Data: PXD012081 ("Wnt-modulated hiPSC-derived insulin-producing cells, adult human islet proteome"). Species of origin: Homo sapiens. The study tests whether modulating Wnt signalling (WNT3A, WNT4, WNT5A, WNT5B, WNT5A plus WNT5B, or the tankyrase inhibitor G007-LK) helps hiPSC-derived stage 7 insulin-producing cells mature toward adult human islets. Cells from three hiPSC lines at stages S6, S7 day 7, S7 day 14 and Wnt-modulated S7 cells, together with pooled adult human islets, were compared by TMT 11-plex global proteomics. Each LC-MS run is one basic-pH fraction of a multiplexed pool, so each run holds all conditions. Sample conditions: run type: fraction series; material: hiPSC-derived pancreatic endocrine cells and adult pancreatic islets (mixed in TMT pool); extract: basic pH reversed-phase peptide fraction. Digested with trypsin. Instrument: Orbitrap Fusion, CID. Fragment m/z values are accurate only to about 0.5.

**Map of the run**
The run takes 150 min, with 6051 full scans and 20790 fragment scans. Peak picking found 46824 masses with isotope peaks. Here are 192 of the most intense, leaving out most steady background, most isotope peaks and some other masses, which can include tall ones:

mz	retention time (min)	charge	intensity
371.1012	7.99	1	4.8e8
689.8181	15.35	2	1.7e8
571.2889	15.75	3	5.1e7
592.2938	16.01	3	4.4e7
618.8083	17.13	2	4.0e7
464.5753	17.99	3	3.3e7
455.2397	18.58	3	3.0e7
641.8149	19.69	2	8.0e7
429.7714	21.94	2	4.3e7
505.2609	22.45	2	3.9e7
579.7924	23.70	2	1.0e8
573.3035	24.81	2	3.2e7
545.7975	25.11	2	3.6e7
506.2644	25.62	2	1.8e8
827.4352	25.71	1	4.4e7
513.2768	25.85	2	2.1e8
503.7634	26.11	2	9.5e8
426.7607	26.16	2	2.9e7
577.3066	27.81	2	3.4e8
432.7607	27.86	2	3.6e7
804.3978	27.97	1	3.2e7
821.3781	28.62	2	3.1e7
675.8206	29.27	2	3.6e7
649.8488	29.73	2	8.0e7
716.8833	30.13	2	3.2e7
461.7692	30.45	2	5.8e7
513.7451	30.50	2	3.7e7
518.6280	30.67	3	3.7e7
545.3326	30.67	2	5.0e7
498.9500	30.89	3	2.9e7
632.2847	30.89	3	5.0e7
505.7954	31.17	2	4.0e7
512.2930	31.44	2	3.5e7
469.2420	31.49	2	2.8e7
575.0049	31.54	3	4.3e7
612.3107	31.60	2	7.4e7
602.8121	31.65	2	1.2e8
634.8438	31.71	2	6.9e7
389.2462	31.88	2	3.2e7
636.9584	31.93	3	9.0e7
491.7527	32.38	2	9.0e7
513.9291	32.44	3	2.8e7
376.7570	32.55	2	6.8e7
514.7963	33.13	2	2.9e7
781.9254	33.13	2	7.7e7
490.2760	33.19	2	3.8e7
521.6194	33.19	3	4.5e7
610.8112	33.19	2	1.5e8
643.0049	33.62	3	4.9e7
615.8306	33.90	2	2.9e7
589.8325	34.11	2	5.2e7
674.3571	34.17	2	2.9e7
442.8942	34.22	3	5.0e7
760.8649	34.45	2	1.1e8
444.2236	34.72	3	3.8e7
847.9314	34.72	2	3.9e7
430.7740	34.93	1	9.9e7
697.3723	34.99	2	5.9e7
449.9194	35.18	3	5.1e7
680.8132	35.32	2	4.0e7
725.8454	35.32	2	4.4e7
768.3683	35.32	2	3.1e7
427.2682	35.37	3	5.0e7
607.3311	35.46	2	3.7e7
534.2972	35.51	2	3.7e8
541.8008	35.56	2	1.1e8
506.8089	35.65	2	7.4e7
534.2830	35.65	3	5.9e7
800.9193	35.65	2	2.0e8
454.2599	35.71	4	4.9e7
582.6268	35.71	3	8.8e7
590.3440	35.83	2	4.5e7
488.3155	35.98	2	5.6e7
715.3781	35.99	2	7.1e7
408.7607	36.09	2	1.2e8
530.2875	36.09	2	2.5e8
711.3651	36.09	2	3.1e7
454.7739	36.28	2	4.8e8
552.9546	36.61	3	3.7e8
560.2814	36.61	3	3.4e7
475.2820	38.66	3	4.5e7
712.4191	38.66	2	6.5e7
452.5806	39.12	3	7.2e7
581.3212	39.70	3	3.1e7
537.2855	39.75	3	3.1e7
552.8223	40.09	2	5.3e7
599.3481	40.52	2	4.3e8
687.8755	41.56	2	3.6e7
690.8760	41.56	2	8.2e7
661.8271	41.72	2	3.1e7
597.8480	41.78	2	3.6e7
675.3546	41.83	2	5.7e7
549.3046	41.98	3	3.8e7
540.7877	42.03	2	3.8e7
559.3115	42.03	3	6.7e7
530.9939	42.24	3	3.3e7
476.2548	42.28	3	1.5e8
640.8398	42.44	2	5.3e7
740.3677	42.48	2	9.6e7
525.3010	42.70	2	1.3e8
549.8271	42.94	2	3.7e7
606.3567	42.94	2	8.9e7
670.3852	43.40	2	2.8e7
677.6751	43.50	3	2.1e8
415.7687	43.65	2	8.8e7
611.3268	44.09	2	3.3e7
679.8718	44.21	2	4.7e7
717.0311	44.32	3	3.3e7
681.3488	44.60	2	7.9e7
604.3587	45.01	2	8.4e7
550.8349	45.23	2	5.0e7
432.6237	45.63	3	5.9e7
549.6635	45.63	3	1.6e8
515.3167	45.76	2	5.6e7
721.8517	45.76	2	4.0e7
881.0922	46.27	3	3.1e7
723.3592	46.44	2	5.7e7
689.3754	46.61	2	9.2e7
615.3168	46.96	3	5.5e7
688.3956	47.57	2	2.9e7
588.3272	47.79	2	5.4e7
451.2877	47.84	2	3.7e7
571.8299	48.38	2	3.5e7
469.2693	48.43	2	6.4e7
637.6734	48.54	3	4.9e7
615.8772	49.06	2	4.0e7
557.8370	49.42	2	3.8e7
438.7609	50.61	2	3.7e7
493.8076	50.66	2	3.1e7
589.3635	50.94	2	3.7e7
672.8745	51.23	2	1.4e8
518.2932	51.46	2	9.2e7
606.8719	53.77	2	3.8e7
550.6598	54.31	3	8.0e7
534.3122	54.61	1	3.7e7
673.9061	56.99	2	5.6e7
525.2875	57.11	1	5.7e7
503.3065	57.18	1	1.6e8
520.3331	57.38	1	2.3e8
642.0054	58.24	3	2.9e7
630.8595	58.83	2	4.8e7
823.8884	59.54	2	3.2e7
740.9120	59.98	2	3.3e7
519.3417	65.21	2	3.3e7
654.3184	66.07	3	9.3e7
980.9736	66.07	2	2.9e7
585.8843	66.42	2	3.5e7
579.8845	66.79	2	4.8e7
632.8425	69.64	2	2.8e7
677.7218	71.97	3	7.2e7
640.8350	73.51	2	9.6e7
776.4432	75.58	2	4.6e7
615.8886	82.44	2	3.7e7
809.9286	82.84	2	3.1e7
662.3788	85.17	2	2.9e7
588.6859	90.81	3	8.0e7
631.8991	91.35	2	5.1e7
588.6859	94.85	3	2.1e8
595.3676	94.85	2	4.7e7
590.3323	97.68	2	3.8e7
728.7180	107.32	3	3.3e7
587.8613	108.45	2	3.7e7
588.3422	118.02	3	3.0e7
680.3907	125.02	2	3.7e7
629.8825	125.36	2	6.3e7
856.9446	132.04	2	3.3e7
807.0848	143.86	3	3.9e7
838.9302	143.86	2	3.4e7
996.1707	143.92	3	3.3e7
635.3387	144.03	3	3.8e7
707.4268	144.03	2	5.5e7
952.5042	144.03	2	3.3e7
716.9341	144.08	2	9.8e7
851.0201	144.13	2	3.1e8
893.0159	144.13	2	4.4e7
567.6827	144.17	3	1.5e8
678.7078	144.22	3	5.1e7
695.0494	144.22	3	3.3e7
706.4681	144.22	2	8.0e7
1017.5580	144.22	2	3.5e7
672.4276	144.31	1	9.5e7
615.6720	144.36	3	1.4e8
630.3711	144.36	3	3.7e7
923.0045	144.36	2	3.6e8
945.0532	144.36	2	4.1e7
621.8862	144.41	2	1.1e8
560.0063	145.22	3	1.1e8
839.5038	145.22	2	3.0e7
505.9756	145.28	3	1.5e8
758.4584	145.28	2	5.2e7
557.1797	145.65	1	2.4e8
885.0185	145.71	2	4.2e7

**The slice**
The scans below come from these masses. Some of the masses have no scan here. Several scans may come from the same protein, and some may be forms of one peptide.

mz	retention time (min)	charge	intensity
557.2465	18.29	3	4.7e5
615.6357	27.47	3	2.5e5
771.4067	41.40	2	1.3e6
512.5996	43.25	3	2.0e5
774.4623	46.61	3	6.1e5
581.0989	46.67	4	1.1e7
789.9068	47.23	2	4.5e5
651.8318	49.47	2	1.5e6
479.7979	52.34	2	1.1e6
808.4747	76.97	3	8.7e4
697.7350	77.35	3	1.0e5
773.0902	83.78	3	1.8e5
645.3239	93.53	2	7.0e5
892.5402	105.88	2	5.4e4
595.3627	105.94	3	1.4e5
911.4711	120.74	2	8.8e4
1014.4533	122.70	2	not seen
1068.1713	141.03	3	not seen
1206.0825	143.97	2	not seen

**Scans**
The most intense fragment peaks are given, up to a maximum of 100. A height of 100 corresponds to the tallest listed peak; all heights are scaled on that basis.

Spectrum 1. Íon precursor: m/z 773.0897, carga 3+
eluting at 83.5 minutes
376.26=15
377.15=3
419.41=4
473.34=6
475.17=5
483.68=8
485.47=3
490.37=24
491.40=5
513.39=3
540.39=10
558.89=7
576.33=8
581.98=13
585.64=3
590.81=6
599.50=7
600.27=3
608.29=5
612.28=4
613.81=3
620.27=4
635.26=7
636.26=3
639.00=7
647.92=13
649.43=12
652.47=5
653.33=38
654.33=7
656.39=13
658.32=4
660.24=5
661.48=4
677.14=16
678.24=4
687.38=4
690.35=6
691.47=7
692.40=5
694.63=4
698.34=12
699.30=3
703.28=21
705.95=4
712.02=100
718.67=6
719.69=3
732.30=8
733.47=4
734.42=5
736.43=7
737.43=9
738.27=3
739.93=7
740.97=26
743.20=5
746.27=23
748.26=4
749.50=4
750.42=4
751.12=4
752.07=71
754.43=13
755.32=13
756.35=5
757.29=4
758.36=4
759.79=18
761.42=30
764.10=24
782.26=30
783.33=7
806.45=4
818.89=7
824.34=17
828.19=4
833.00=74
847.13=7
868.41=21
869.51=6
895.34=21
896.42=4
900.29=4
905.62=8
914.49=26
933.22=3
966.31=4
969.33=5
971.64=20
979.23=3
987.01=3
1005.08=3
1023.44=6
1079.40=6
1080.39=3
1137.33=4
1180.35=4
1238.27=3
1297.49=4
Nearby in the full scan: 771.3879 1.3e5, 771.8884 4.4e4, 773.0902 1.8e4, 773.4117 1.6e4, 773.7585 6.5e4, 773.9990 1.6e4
Fragment ions: 376.26: y1, 490.37: y2, 653.33: y3, 782.26: y4, 895.34: y5, 1023.44: y6, 740.97: y10²⁺, 608.29: b3, 736.43: b4, 483.68: b6²⁺, 540.39: b7²⁺, 647.92: b9²⁺, 712.02: b10²⁺, 833.00: b12²⁺, 914.49: b13²⁺, 971.64: b14²⁺, 581.98: b8-H2O²⁺, 905.62: b13-H2O²⁺, 703.28: b10-NH3²⁺ or b10-H2O²⁺, 824.34: b12-NH3²⁺ or b12-H2O²⁺, 377.15: y1 isotope, 491.40: y2 isotope, 654.33: y3 isotope, 783.33: y4 isotope, 896.42: y5 isotope
Possible sequences: {"(+229.16)-LQHQTELTNQLEYNK(+229.16)": "99%"}

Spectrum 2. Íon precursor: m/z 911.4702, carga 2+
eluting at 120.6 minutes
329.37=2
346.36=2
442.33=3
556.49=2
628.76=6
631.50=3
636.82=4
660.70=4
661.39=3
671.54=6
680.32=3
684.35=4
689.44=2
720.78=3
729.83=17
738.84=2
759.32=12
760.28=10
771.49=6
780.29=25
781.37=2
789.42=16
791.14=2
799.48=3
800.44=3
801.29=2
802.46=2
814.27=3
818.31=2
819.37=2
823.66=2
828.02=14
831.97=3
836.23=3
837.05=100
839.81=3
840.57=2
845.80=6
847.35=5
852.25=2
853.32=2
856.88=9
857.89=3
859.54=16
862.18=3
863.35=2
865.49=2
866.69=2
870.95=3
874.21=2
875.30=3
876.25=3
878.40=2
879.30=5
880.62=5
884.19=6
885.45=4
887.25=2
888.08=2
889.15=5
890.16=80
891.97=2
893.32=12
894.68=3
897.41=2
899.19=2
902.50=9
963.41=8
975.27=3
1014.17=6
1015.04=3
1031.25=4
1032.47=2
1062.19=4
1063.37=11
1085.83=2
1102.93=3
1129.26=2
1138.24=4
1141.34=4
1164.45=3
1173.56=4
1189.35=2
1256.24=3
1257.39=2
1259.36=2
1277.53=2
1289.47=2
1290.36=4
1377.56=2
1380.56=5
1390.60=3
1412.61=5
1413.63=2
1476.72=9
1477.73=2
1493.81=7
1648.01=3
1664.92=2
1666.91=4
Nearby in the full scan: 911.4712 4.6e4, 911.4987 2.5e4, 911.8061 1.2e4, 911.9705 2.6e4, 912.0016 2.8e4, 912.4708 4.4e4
Fragment ions: 963.41: y10, 631.50: b4, 859.54: b6, 1476.72: b13, 1173.56: y12-H2O, 902.50: prec-H2O²⁺, 1477.73: b13 isotope
Possible sequences: {"(+229.16)-SQDAEVGDGTTSVTLL": "70%"}

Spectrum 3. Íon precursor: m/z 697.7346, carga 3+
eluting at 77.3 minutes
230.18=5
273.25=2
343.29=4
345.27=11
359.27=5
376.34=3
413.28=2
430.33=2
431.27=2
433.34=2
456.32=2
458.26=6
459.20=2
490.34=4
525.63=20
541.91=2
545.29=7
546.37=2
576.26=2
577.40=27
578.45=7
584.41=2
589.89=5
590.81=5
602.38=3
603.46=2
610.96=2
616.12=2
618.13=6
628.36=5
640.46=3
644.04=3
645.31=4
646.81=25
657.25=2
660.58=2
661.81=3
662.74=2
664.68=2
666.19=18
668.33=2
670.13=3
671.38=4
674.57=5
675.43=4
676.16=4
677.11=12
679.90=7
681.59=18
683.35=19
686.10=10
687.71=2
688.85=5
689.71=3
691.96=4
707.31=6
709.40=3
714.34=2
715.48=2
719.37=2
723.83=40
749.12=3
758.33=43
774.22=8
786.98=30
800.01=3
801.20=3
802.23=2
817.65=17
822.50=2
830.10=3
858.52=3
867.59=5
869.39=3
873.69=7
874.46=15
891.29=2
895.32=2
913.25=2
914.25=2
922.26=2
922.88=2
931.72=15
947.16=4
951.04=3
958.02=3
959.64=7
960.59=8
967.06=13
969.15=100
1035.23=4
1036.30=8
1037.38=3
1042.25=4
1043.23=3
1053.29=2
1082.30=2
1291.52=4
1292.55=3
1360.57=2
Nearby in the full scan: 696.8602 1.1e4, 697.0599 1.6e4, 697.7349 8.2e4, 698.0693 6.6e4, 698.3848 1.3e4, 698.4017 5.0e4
Fragment ions: 376.34: y1, 490.34: y3, 577.40: y4, 525.63: y6²⁺, 589.89: y7²⁺, 646.81: y8²⁺, 723.83: y10²⁺, 774.22: y11²⁺, 817.65: y12²⁺, 874.46: y13²⁺, 345.27: b1, 458.26: b2, 545.29: b3, 758.33: b10²⁺, 830.10: b12²⁺, 858.52: b13²⁺, 359.27: y1-NH3, 666.19: y9-H2O²⁺, 628.36: b4-H2O, 459.20: b2 isotope, 546.37: b3 isotope, 578.45: y4 isotope
Possible sequences: {"(+229.16)-DLSTPGLEK(+229.16)DSGGK(+229.16)": "99%"}

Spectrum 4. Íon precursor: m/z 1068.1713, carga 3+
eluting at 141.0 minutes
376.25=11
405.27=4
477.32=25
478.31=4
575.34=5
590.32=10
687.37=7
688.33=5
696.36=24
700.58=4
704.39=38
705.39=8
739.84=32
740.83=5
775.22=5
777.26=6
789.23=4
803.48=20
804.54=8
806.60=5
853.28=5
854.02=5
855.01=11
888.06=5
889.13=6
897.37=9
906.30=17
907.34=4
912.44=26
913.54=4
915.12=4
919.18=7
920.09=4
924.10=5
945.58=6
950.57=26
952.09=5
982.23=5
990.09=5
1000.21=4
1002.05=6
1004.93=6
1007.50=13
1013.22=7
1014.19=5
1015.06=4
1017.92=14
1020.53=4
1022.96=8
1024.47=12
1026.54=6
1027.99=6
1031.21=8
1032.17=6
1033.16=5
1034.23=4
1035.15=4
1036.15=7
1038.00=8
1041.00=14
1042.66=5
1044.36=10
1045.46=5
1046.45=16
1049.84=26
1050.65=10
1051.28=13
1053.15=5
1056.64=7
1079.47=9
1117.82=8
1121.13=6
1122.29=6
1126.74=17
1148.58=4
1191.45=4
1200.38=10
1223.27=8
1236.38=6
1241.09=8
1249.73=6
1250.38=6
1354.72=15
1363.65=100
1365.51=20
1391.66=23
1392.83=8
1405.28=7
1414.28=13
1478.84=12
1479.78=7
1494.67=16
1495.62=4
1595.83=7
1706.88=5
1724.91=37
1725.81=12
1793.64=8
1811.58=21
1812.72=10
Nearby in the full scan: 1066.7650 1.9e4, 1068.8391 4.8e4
Fragment ions: 376.25: y1, 477.32: y2, 590.32: y3, 704.39: y4, 803.48: y5, 950.57: y6, 1079.47: y7, 1391.66: y10, 696.36: y10²⁺, 1478.84: y11, 739.84: y11²⁺, 855.01: y13²⁺, 1041.00: y16²⁺, 575.34: b3, 777.26: b5, 1007.50: b7, 1236.38: b9, 1365.51: b10, 1494.67: b11, 1724.91: b13, 1811.58: b14, 1126.74: b18²⁺, 1200.38: b19²⁺, 1363.65: b22²⁺, 1414.28: b23²⁺, 897.37: b14-H2O²⁺, 1354.72: b22-H2O²⁺, 906.30: b6 or b14²⁺, 478.31: y2 isotope, 705.39: y4 isotope, 1392.83: y10 isotope, 1479.78: y11 isotope, 1495.62: b11 isotope, 1725.81: b13 isotope, 1812.72: b14 isotope
Possible sequences: {"(+229.16)-DVMSDETN(+0.98)NEETESPSQEFVNITK(+229.16)": "70%", "(+229.16)-DVMSDETNN(+0.98)EETESPSQEFVNITK(+229.16)": "20%"}
The peaks do not settle the modification site.

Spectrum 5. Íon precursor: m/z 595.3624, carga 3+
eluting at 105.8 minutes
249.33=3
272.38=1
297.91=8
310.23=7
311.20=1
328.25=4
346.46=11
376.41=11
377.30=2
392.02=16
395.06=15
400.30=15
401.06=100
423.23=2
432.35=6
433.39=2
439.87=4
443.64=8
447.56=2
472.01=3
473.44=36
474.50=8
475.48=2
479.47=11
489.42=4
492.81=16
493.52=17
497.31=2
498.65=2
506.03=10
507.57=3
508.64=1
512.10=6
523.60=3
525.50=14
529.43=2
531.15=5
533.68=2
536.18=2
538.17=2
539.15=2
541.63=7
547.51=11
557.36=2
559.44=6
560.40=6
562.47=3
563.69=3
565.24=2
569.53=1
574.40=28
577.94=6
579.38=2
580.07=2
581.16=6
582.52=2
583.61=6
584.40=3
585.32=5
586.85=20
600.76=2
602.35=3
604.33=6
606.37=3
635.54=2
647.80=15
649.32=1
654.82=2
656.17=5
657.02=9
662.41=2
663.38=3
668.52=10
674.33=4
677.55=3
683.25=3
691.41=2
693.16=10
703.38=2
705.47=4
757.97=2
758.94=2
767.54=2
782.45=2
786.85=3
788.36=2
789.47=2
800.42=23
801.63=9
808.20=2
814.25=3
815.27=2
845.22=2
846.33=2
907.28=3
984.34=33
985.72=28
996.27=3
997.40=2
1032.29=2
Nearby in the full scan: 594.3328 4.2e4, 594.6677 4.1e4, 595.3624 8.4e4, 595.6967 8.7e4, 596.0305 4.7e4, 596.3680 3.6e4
Fragment ions: 376.41: y1, 473.44: y2, 602.35: y3, 703.38: y4, 800.42: y5, 401.06: y5²⁺, 547.51: y8²⁺, 693.16: y11²⁺, 400.30: b2, 497.31: b3, 691.41: b5, 346.46: b5²⁺, 788.36: b6, 395.06: b6²⁺, 443.64: b7²⁺, 984.34: b8, 492.81: b8²⁺, 586.85: y9-H2O²⁺, 479.47: b3-H2O, 377.30: y1 isotope, 474.50: y2 isotope
Possible sequences: {"(+229.16)-AVPPPPPVPTEPK(+229.16)": "99%"}

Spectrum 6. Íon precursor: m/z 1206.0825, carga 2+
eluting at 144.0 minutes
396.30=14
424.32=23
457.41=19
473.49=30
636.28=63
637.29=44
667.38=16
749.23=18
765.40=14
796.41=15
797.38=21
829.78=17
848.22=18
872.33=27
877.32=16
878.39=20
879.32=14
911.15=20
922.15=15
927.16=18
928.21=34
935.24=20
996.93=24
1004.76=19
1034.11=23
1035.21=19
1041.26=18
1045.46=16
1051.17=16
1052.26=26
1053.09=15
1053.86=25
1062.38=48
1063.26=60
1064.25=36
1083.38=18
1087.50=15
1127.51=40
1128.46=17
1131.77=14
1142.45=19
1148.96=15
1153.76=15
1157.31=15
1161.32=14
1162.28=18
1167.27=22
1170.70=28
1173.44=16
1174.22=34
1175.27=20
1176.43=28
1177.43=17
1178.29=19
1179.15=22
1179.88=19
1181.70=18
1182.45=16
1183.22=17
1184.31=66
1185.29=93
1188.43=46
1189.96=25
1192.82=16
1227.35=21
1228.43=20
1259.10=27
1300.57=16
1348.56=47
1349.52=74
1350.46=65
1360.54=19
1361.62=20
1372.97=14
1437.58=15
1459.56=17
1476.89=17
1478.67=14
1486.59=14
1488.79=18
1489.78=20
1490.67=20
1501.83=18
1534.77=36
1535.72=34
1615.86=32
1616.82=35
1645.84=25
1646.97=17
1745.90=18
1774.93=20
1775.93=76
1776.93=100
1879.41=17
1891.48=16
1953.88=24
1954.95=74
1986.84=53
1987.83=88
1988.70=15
Fragment ions: 1348.56: y12, 1534.77: y14, 1775.93: y16, 1987.83: y18, 424.32: b2, 636.28: b4, 749.23: b5, 877.32: b6, 1360.54: b11, 1489.78: b12, 1045.46: b8-H2O, 1142.45: b9-H2O, 396.30: a2, 1063.26: y19²⁺ or b8, 1361.62: b11 isotope, 1490.67: b12 isotope, 1535.72: y14 isotope, 1776.93: y16 isotope, 1988.70: y18 isotope
Possible sequences: {"(+229.16)-GHPDLQGQ(+0.98)PAEEIFESVGDR": "25%", "(+229.16)-GHPDLQ(+0.98)GQPAEEIFESVGDR": "5%"}
The peaks do not settle the modification site.

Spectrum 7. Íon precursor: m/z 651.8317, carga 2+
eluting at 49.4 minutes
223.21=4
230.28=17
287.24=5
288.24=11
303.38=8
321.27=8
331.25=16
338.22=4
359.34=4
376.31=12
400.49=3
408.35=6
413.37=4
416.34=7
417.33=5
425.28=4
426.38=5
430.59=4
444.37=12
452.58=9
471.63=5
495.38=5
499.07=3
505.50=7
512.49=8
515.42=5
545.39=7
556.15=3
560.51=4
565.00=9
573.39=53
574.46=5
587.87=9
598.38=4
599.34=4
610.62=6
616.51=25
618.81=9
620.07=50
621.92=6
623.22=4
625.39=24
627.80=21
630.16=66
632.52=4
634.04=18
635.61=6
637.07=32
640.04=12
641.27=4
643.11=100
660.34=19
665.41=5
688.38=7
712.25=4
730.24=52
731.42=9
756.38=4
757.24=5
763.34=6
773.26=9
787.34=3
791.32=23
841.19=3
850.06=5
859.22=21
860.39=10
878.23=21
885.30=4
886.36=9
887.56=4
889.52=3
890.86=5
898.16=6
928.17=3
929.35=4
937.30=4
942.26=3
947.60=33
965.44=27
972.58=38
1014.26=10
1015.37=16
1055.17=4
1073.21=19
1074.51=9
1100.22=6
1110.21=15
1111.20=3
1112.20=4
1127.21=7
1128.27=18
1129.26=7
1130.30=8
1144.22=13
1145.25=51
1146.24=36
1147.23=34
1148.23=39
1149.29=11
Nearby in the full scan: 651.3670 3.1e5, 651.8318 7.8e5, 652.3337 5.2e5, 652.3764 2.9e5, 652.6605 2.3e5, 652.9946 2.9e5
Fragment ions: 338.22: y2, 425.28: y3, 730.24: y6, 859.22: y7, 972.58: y8, 331.25: b1, 444.37: b2, 573.39: b3, 660.34: b4, 791.32: b5, 878.23: b6, 965.44: b7, 712.25: y6-H2O, 841.19: y7-H2O, 773.26: b5-H2O, 416.34: a2, 545.39: a3, 574.46: b3 isotope, 731.42: y6 isotope
Possible sequences: {"(+229.16)-TLESMSSYR": "99%"}

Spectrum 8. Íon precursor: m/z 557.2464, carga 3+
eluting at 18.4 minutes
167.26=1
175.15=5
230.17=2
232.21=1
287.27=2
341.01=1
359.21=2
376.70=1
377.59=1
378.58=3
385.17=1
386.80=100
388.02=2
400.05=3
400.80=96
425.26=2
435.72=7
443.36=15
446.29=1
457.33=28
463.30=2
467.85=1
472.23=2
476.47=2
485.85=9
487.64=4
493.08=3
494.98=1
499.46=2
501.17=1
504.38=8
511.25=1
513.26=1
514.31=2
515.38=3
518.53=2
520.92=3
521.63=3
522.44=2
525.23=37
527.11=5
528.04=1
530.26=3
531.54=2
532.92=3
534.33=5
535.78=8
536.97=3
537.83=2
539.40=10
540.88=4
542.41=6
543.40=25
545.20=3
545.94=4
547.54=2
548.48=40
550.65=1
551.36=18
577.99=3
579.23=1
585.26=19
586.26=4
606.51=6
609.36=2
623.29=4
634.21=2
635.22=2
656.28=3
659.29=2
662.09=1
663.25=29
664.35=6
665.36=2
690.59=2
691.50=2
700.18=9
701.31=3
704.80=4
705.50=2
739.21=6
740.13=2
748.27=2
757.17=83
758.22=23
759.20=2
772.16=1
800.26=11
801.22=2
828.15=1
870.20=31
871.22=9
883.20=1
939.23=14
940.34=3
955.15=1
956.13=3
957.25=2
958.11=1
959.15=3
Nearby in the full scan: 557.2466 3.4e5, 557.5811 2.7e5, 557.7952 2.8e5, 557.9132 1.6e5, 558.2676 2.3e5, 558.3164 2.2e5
Fragment ions: 175.15: y1, 425.26: y3, 585.26: y4, 700.18: y5, 757.17: y6, 870.20: y7, 435.72: y7²⁺, 504.38: y8²⁺, 656.28: y11²⁺, 359.21: b1, 663.25: b4, 800.26: b5, 400.80: b5²⁺, 457.33: b6²⁺, 485.85: b7²⁺, 543.40: b8²⁺, 623.29: b9²⁺, 704.80: b10²⁺, 748.27: b11²⁺, 551.36: prec-H2O³⁺, 586.26: y4 isotope, 664.35: b4 isotope, 701.31: y5 isotope, 758.22: y6 isotope, 801.22: b5 isotope, 871.22: y7 isotope
Possible sequences: {"(+229.16)-ESC(+57.02)GHLGDC(+57.02)YSR": "99%"}

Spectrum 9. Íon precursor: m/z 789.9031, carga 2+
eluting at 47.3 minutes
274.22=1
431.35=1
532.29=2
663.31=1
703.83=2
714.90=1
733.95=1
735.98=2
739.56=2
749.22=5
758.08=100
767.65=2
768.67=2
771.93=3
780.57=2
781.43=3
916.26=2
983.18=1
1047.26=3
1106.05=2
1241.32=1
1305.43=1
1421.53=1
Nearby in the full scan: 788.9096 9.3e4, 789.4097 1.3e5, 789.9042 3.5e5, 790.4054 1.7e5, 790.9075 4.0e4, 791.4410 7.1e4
Fragment ions: 274.22: y2, 663.31: y5, 1047.26: y9, 916.26: b7
Possible sequences: {"(+229.16)-NSTPSAELM(+15.99)EVR": "90%"}

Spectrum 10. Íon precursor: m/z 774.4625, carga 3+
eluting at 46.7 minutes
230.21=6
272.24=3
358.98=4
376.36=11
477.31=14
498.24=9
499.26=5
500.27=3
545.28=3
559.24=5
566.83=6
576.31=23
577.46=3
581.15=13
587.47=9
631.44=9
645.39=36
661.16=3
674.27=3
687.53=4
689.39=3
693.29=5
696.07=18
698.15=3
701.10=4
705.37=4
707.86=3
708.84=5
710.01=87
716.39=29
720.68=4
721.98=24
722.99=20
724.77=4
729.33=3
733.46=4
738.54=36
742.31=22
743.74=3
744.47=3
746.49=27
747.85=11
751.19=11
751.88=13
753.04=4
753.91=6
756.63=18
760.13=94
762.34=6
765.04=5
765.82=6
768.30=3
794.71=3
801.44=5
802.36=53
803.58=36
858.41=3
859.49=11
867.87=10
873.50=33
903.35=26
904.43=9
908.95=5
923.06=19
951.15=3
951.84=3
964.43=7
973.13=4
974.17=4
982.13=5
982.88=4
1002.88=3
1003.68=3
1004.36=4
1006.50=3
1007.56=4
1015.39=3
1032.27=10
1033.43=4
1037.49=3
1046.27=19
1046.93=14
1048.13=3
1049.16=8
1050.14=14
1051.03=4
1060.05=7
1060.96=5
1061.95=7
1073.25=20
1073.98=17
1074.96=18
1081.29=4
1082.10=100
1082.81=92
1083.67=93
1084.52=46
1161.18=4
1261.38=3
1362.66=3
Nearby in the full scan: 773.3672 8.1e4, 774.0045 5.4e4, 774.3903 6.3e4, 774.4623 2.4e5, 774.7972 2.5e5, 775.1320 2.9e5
Fragment ions: 376.36: y1, 477.31: y2, 576.31: y3, 705.37: y4, 802.36: y5, 903.35: y6, 1032.27: y7, 760.13: y9²⁺, 867.87: y11²⁺, 587.47: b1, 716.39: b2, 645.39: b5²⁺, 710.01: b6²⁺, 873.50: b9²⁺, 923.06: b10²⁺, 581.15: y8²⁺ or b4²⁺, 577.46: y3 isotope, 904.43: y6 isotope, 1033.43: y7 isotope
Possible sequences: {"(+229.16)-K(+229.16)ESK(+229.16)EETPEVTK(+229.16)": "99%"}

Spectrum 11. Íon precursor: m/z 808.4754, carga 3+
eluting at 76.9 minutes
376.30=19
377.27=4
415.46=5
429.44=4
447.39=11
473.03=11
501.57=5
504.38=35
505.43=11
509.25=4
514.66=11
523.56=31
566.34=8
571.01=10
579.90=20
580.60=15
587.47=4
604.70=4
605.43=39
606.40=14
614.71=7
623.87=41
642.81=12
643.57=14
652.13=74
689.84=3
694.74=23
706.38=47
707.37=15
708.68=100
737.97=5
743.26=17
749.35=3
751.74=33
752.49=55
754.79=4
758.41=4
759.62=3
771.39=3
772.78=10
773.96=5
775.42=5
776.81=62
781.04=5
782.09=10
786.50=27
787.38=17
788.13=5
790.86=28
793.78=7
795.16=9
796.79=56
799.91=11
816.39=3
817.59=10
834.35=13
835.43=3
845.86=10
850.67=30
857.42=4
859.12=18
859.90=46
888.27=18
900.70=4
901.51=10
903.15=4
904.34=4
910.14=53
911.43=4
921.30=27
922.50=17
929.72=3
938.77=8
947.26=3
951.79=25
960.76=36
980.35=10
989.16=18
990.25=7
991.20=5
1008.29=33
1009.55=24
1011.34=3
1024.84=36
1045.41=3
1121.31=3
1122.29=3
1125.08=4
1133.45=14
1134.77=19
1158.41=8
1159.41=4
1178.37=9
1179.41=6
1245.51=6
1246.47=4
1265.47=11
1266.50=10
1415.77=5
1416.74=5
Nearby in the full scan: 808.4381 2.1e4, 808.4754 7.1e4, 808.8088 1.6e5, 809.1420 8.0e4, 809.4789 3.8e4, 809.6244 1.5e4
Fragment ions: 376.30: y1, 447.39: y2, 504.38: y3, 605.43: y4, 706.38: y5, 834.35: y6, 921.30: y7, 1008.29: y8, 689.84: y12²⁺, 758.41: b3, 857.42: b4, 473.03: b5²⁺, 523.56: b6²⁺, 579.90: b7²⁺, 623.87: b8²⁺, 652.13: b9²⁺, 1415.77: b10, 708.68: b10²⁺, 751.74: b11²⁺, 859.90: b13²⁺, 910.14: b14²⁺, 960.76: b15²⁺, 989.16: b16²⁺, 1024.84: b17²⁺, 816.39: y6-H2O, 786.50: b12-H2O²⁺, 850.67: b13-H2O²⁺, 377.27: y1 isotope, 505.43: y3 isotope, 606.40: y4 isotope, 707.37: y5 isotope, 835.43: y6 isotope, 922.50: y7 isotope, 1416.74: b10 isotope
Possible sequences: {"(+229.16)-K(+229.16)GNVSTISGLSSQTTGAK(+229.16)": "99%"}

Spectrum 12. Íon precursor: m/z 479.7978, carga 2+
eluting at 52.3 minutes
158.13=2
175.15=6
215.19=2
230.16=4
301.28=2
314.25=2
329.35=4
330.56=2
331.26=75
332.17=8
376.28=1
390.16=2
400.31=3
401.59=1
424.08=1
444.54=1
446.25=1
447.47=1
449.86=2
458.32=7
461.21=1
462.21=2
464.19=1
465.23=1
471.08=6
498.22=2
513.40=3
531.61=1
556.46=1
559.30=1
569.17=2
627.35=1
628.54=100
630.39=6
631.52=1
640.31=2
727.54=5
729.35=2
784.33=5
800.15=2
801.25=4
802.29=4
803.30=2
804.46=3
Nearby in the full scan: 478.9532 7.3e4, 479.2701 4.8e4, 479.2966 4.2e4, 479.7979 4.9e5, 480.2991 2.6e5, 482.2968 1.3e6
Fragment ions: 175.15: y1, 331.26: y3, 630.39: y6, 329.35: b1, 400.31: b2, 513.40: b3, 628.54: b4, 727.54: b5, 158.13: y1-NH3, 314.25: y3-NH3, 301.28: a1, 631.52: y6 isotope
Possible sequences: {"(+229.16)-VALDVGR": "99%"}

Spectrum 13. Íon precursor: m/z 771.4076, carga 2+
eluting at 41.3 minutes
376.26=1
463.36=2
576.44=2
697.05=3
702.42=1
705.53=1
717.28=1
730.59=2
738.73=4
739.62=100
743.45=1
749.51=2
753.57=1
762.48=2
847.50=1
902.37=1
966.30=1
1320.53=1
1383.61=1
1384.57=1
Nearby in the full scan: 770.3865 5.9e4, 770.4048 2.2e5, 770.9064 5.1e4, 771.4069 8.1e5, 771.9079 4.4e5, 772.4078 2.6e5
Fragment ions: 376.26: y1, 463.36: y2, 576.44: y3, 705.53: y4, 762.48: prec-H2O²⁺
Possible sequences: {"(+229.16)-GC(+57.02)M(+15.99)TAAEISK(+229.16)": "90%"}

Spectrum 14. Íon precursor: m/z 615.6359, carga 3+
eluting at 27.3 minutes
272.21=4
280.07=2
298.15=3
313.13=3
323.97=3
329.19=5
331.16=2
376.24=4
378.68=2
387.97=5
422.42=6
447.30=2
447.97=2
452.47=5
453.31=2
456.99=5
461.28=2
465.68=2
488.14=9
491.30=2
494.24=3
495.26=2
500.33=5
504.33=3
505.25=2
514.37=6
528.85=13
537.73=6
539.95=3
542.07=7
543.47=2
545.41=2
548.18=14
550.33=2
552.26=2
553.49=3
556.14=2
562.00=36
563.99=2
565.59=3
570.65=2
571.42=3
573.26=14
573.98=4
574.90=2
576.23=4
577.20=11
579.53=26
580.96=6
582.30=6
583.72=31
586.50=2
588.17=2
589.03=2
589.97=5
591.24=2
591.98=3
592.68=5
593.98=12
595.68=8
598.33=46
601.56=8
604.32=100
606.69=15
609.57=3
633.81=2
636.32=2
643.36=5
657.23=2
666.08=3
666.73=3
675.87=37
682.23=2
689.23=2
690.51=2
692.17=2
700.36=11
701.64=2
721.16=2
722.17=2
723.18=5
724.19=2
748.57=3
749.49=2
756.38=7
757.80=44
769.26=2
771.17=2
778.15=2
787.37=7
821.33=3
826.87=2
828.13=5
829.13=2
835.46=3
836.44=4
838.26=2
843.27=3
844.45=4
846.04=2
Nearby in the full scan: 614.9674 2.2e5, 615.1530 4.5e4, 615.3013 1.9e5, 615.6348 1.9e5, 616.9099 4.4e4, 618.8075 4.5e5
Fragment ions: nothing assigned
Possible sequences: unknown

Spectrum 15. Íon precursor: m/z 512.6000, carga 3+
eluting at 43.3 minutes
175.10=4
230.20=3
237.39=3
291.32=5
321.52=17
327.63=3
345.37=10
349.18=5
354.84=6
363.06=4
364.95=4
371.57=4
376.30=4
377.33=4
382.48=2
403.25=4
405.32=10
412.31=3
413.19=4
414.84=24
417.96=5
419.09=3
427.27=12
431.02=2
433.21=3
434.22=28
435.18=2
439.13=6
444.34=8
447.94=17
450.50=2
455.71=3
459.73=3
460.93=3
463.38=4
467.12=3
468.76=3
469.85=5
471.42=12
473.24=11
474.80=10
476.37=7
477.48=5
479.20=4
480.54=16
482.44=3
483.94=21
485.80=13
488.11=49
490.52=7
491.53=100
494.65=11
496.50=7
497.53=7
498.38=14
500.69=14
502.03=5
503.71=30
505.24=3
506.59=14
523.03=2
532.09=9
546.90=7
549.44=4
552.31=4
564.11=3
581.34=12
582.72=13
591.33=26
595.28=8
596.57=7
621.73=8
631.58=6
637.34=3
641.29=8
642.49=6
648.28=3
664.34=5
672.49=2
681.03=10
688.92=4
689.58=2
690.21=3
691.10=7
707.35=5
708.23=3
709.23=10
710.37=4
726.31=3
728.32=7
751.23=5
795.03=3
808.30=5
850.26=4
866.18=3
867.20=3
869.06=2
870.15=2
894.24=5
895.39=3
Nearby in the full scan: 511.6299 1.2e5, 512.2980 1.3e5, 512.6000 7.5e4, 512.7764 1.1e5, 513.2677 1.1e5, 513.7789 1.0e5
Fragment ions: 175.10: y1, 345.37: y3, 444.34: y4, 581.34: y5, 471.42: y8²⁺, 595.28: b3, 709.23: b4, 427.27: y4-NH3, 710.37: b4 isotope
Possible sequences: {"(+229.16)-SYDNVM(+15.99)HVGLR": "99%"}

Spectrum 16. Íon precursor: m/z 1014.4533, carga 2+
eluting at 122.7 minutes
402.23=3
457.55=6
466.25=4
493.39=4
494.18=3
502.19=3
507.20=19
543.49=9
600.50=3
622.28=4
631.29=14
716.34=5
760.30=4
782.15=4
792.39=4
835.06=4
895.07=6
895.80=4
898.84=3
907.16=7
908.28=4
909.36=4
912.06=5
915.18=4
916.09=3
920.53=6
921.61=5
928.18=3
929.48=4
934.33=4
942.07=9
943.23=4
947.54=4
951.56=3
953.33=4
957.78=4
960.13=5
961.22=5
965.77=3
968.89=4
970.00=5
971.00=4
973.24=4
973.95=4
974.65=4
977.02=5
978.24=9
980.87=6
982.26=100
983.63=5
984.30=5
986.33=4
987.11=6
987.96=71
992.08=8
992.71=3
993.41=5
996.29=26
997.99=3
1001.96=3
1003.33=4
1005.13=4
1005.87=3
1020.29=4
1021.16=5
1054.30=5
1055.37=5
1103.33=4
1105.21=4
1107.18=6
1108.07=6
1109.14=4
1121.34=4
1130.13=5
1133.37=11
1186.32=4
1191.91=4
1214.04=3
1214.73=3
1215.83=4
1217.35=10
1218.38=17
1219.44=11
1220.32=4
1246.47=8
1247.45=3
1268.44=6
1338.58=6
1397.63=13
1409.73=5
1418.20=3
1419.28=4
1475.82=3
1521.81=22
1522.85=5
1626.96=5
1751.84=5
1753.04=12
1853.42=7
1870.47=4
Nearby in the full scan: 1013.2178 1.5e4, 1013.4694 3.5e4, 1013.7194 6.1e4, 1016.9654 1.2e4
Fragment ions: 507.20: y4, 782.15: y6, 895.07: y7, 1121.34: y9, 1268.44: y10, 1397.63: y11, 402.23: b2, 631.29: b4, 760.30: b5, 907.16: b6, 1020.29: b7, 1133.37: b8, 1246.47: b9, 1521.81: b11, 1103.33: y9-H2O, 1003.33: b7-NH3, 1218.38: a9, 908.28: b6 isotope, 1247.45: b9 isotope, 1522.85: b11 isotope
Possible sequences: {"(+229.16)-GDNDEFLLLC(+57.02)DGC(+57.02)DR": "99%"}

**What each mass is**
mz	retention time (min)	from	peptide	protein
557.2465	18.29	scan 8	(+229.16)-ESC(+57.02)GHLGDC(+57.02)YSR	HPS3
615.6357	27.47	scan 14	no label	-
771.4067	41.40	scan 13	(+229.16)-GC(+57.02)M(+15.99)TAAEISK(+229.16)	ARL5B
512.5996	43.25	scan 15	(+229.16)-SYDNVM(+15.99)HVGLR	MAP3K4
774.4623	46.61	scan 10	(+229.16)-K(+229.16)ESK(+229.16)EETPEVTK(+229.16)	MAP1B
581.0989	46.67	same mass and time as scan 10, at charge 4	(+229.16)-K(+229.16)ESK(+229.16)EETPEVTK(+229.16)	MAP1B
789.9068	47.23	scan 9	(+229.16)-NSTPSAELM(+15.99)EVR	NBEA
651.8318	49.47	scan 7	(+229.16)-TLESMSSYR	BAZ2A
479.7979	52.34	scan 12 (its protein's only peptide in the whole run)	(+229.16)-VALDVGR	POLG2 (rests on one peptide)
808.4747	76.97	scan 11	(+229.16)-K(+229.16)GNVSTISGLSSQTTGAK(+229.16)	NBEA
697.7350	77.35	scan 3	(+229.16)-DLSTPGLEK(+229.16)DSGGK(+229.16)	MAP1B
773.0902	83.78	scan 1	(+229.16)-LQHQTELTNQLEYNK(+229.16)	TAOK1
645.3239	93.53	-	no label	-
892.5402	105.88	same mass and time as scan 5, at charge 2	(+229.16)-AVPPPPPVPTEPK(+229.16)	SF3A1
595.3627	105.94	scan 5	(+229.16)-AVPPPPPVPTEPK(+229.16)	SF3A1
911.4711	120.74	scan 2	(+229.16)-SQDAEVGDGTTSVTLL (uncertain)	CCT7, if the peptide is right
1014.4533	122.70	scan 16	(+229.16)-GDNDEFLLLC(+57.02)DGC(+57.02)DR	BAZ2A
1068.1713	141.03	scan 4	(+229.16)-DVMSDETN(+0.98)NEETESPSQEFVNITK(+229.16) (site uncertain)	MAP1B
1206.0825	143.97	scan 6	(+229.16)-GHPDLQGQ(+0.98)PAEEIFESVGDR (only a guess)	LMAN1, if the peptide is right

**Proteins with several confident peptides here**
- Scans 3, 4 and 10: 3 peptides of Microtubule-associated protein 1B (MAP1B, P46821). These scans cover residues 559-570, 1141-1164 and 1850-1863 of its 2468 residues.
- Scans 7 and 16: 2 peptides of Bromodomain adjacent to zinc finger domain protein 2A (BAZ2A, Q9UIF9). These scans cover residues 995-1003 and 1685-1699 of its 1905 residues.
- Scans 9 and 11: 2 peptides of Neurobeachin (NBEA, Q8NFP9). These scans cover residues 854-865 and 978-995 of its 2946 residues.